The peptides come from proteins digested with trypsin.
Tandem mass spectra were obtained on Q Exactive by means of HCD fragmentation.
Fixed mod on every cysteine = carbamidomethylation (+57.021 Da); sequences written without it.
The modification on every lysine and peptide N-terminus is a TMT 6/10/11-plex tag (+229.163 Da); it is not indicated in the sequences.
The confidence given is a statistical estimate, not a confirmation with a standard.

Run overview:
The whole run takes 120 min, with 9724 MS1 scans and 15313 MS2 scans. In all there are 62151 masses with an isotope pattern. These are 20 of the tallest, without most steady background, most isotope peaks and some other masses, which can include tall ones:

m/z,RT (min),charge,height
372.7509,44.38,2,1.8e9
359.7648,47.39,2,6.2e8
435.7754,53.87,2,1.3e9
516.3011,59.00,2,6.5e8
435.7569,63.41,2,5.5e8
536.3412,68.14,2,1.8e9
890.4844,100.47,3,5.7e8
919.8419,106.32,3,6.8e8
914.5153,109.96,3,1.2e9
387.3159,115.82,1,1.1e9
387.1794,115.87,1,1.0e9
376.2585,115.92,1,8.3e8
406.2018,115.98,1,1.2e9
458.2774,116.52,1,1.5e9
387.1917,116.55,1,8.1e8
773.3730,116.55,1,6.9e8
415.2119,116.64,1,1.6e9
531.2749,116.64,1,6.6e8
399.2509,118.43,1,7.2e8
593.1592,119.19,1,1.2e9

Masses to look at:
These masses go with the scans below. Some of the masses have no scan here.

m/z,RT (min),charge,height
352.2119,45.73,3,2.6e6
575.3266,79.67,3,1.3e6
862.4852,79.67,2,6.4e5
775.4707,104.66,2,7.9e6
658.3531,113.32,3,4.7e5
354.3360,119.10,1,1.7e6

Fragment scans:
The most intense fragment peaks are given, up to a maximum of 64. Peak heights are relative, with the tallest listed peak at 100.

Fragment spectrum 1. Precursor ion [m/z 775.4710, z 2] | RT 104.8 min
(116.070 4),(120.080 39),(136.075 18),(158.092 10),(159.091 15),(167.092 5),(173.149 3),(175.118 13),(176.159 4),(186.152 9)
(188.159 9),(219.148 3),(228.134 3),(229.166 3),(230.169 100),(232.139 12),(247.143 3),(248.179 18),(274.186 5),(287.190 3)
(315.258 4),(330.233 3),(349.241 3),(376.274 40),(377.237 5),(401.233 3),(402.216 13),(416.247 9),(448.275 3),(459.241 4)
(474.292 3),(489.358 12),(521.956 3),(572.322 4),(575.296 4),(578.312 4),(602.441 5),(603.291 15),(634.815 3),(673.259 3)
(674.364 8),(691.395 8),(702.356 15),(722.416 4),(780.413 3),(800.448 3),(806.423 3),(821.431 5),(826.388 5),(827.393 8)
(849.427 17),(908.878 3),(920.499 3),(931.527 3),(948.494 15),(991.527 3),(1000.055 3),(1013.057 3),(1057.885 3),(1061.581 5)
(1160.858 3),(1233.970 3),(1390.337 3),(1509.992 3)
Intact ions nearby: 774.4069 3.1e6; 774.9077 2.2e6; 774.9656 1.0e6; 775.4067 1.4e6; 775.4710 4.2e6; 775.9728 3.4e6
Ranked matches:
1. GDGGSVFVLIK 99%
Ions assigned:
(116.070 4) <n/a>,(120.080 39) <immonium F>,(136.075 18) <n/a>,(158.092 10) <n/a>,(159.091 15) <n/a>,(167.092 5) <n/a>,(173.149 3) <n/a>,(175.118 13) <n/a>,(176.159 4) <n/a>,(186.152 9) <n/a>
(188.159 9) <n/a>,(219.148 3) <n/a>,(228.134 3) <n/a>,(229.166 3) <n/a>,(230.169 100) <whole tag>,(232.139 12) <n/a>,(247.143 3) <n/a>,(248.179 18) <n/a>,(274.186 5) <n/a>,(287.190 3) <b1>
(315.258 4) <n/a>,(330.233 3) <n/a>,(349.241 3) <n/a>,(376.274 40) <y1>,(377.237 5) <n/a>,(401.233 3) <n/a>,(402.216 13) <b2>,(416.247 9) <n/a>,(448.275 3) <n/a>,(459.241 4) <b3>
(474.292 3) <n/a>,(489.358 12) <y2>,(521.956 3) <n/a>,(572.322 4) <n/a>,(575.296 4) <a5>,(578.312 4) <n/a>,(602.441 5) <y3>,(603.291 15) <b5>,(634.815 3) <n/a>,(673.259 3) <n/a>
(674.364 8) <a6>,(691.395 8) <n/a>,(702.356 15) <b6>,(722.416 4) <n/a>,(780.413 3) <n/a>,(800.448 3) <n/a>,(806.423 3) <n/a>,(821.431 5) <a7>,(826.388 5) <n/a>,(827.393 8) <n/a>
(849.427 17) <b7>,(908.878 3) <n/a>,(920.499 3) <a8>,(931.527 3) <n/a>,(948.494 15) <b8>,(991.527 3) <n/a>,(1000.055 3) <n/a>,(1013.057 3) <n/a>,(1057.885 3) <n/a>,(1061.581 5) <b9>
(1160.858 3) <n/a>,(1233.970 3) <n/a>,(1390.337 3) <n/a>,(1509.992 3) <n/a>

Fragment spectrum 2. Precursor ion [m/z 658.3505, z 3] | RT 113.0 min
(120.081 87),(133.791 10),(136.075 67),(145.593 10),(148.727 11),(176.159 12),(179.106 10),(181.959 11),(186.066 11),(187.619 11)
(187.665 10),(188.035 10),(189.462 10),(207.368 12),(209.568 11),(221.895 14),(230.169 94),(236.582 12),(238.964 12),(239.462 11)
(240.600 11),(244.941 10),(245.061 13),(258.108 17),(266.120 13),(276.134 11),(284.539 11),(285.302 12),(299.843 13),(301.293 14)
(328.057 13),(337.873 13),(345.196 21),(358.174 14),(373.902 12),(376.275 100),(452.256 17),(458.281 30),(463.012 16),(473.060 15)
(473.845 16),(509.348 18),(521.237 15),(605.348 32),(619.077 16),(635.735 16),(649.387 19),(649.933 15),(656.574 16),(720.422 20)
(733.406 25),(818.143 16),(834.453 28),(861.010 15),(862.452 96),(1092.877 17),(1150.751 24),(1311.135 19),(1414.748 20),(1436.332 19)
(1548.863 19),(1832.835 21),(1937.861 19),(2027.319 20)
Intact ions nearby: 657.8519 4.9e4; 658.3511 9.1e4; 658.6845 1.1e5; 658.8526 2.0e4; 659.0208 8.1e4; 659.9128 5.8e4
Ranked matches:
1. DIFQEVYEASWK 99%
Ions assigned:
(120.081 87) <immonium F>,(133.791 10) <n/a>,(136.075 67) <immonium Y>,(145.593 10) <n/a>,(148.727 11) <n/a>,(176.159 12) <n/a>,(179.106 10) <n/a>,(181.959 11) <n/a>,(186.066 11) <n/a>,(187.619 11) <n/a>
(187.665 10) <n/a>,(188.035 10) <n/a>,(189.462 10) <n/a>,(207.368 12) <n/a>,(209.568 11) <n/a>,(221.895 14) <n/a>,(230.169 94) <whole tag>,(236.582 12) <n/a>,(238.964 12) <n/a>,(239.462 11) <n/a>
(240.600 11) <n/a>,(244.941 10) <n/a>,(245.061 13) <n/a>,(258.108 17) <n/a>,(266.120 13) <n/a>,(276.134 11) <n/a>,(284.539 11) <n/a>,(285.302 12) <n/a>,(299.843 13) <n/a>,(301.293 14) <n/a>
(328.057 13) <n/a>,(337.873 13) <n/a>,(345.196 21) <b1>,(358.174 14) <n/a>,(373.902 12) <n/a>,(376.275 100) <y1>,(452.256 17) <n/a>,(458.281 30) <b2>,(463.012 16) <n/a>,(473.060 15) <n/a>
(473.845 16) <n/a>,(509.348 18) <n/a>,(521.237 15) <n/a>,(605.348 32) <b3>,(619.077 16) <n/a>,(635.735 16) <n/a>,(649.387 19) <y3>,(649.933 15) <n/a>,(656.574 16) <n/a>,(720.422 20) <y4>
(733.406 25) <b4>,(818.143 16) <n/a>,(834.453 28) <a5>,(861.010 15) <n/a>,(862.452 96) <b5>,(1092.877 17) <n/a>,(1150.751 24) <n/a>,(1311.135 19) <n/a>,(1414.748 20) <n/a>,(1436.332 19) <n/a>
(1548.863 19) <n/a>,(1832.835 21) <n/a>,(1937.861 19) <n/a>,(2027.319 20) <n/a>

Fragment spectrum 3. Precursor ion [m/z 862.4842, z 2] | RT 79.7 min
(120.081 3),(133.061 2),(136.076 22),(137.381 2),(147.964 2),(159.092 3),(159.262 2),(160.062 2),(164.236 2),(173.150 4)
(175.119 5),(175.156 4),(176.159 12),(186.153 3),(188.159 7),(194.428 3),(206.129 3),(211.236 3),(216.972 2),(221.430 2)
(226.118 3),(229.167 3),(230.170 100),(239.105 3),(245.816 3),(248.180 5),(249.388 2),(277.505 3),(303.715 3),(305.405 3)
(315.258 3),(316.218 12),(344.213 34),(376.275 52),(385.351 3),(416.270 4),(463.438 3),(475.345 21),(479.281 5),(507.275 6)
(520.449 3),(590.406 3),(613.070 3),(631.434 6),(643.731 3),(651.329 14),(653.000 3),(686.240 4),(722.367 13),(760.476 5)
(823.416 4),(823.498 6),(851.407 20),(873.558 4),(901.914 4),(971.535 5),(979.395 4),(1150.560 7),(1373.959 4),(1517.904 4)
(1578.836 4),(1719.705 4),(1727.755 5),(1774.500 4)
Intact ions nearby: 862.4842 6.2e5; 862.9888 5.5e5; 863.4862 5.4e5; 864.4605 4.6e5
Ranked matches:
1. NYSGAELEGVVK 99%
Ions assigned:
(120.081 3) <n/a>,(133.061 2) <n/a>,(136.076 22) <immonium Y>,(137.381 2) <n/a>,(147.964 2) <n/a>,(159.092 3) <n/a>,(159.262 2) <n/a>,(160.062 2) <n/a>,(164.236 2) <n/a>,(173.150 4) <n/a>
(175.119 5) <n/a>,(175.156 4) <n/a>,(176.159 12) <n/a>,(186.153 3) <n/a>,(188.159 7) <n/a>,(194.428 3) <n/a>,(206.129 3) <n/a>,(211.236 3) <n/a>,(216.972 2) <n/a>,(221.430 2) <n/a>
(226.118 3) <n/a>,(229.167 3) <n/a>,(230.170 100) <whole tag>,(239.105 3) <n/a>,(245.816 3) <n/a>,(248.180 5) <n/a>,(249.388 2) <n/a>,(277.505 3) <n/a>,(303.715 3) <n/a>,(305.405 3) <n/a>
(315.258 3) <n/a>,(316.218 12) <a1>,(344.213 34) <b1>,(376.275 52) <y1>,(385.351 3) <n/a>,(416.270 4) <n/a>,(463.438 3) <n/a>,(475.345 21) <y2>,(479.281 5) <a2>,(507.275 6) <b2>
(520.449 3) <n/a>,(590.406 3) <n/a>,(613.070 3) <n/a>,(631.434 6) <y4>,(643.731 3) <n/a>,(651.329 14) <b4>,(653.000 3) <n/a>,(686.240 4) <n/a>,(722.367 13) <b5>,(760.476 5) <y5>
(823.416 4) <a6>,(823.498 6) <n/a>,(851.407 20) <b6>,(873.558 4) <y6>,(901.914 4) <n/a>,(971.535 5) <n/a>,(979.395 4) <n/a>,(1150.560 7) <b9>,(1373.959 4) <n/a>,(1517.904 4) <n/a>
(1578.836 4) <n/a>,(1719.705 4) <n/a>,(1727.755 5) <n/a>,(1774.500 4) <n/a>

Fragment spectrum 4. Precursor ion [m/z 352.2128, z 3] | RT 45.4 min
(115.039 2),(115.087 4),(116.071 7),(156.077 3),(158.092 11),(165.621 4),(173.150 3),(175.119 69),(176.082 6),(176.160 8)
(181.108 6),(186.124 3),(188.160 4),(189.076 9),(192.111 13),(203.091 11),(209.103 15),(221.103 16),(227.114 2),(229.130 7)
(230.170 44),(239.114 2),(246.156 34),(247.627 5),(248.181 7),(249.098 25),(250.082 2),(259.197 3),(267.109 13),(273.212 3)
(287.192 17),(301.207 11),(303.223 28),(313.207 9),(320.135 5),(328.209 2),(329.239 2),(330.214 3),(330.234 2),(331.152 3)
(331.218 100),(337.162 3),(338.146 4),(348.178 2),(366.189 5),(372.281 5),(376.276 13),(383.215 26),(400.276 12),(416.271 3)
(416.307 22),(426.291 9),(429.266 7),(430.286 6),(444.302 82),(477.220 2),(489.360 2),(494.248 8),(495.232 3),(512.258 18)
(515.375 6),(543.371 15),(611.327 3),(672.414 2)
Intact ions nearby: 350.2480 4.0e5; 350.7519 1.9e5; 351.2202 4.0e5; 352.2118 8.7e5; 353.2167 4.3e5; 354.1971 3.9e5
Ranked matches:
1. TLVEHAR 99%
Ions assigned:
(115.039 2) <n/a>,(115.087 4) <n/a>,(116.071 7) <n/a>,(156.077 3) <n/a>,(158.092 11) <y1-NH3>,(165.621 4) <n/a>,(173.150 3) <n/a>,(175.119 69) <y1>,(176.082 6) <n/a>,(176.160 8) <n/a>
(181.108 6) <internal-HA-CO>,(186.124 3) <n/a>,(188.160 4) <n/a>,(189.076 9) <n/a>,(192.111 13) <y3++>,(203.091 11) <n/a>,(209.103 15) <internal-HA>,(221.103 16) <n/a>,(227.114 2) <n/a>,(229.130 7) <y2-NH3>
(230.170 44) <whole tag>,(239.114 2) <internal-EH-CO>,(246.156 34) <y2>,(247.627 5) <y4-H2O++>,(248.181 7) <n/a>,(249.098 25) <internal-EH-H2O>,(250.082 2) <n/a>,(259.197 3) <n/a>,(267.109 13) <internal-EH>,(273.212 3) <n/a>
(287.192 17) <n/a>,(301.207 11) <n/a>,(303.223 28) <a1>,(313.207 9) <n/a>,(320.135 5) <internal-EHA-H2O>,(328.209 2) <n/a>,(329.239 2) <n/a>,(330.214 3) <n/a>,(330.234 2) <n/a>,(331.152 3) <n/a>
(331.218 100) <b1>,(337.162 3) <n/a>,(338.146 4) <internal-EHA>,(348.178 2) <n/a>,(366.189 5) <y3-NH3>,(372.281 5) <n/a>,(376.276 13) <n/a>,(383.215 26) <y3>,(400.276 12) <n/a>,(416.271 3) <n/a>
(416.307 22) <a2>,(426.291 9) <b2-H2O>,(429.266 7) <n/a>,(430.286 6) <n/a>,(444.302 82) <b2>,(477.220 2) <n/a>,(489.360 2) <n/a>,(494.248 8) <y4-H2O>,(495.232 3) <y4-NH3>,(512.258 18) <y4>
(515.375 6) <a3>,(543.371 15) <b3>,(611.327 3) <y5>,(672.414 2) <b4>

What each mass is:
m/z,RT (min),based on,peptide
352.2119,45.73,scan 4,TLVEHAR
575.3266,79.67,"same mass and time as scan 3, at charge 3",NYSGAELEGVVK
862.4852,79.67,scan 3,NYSGAELEGVVK
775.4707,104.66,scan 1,GDGGSVFVLIK
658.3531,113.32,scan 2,DIFQEVYEASWK
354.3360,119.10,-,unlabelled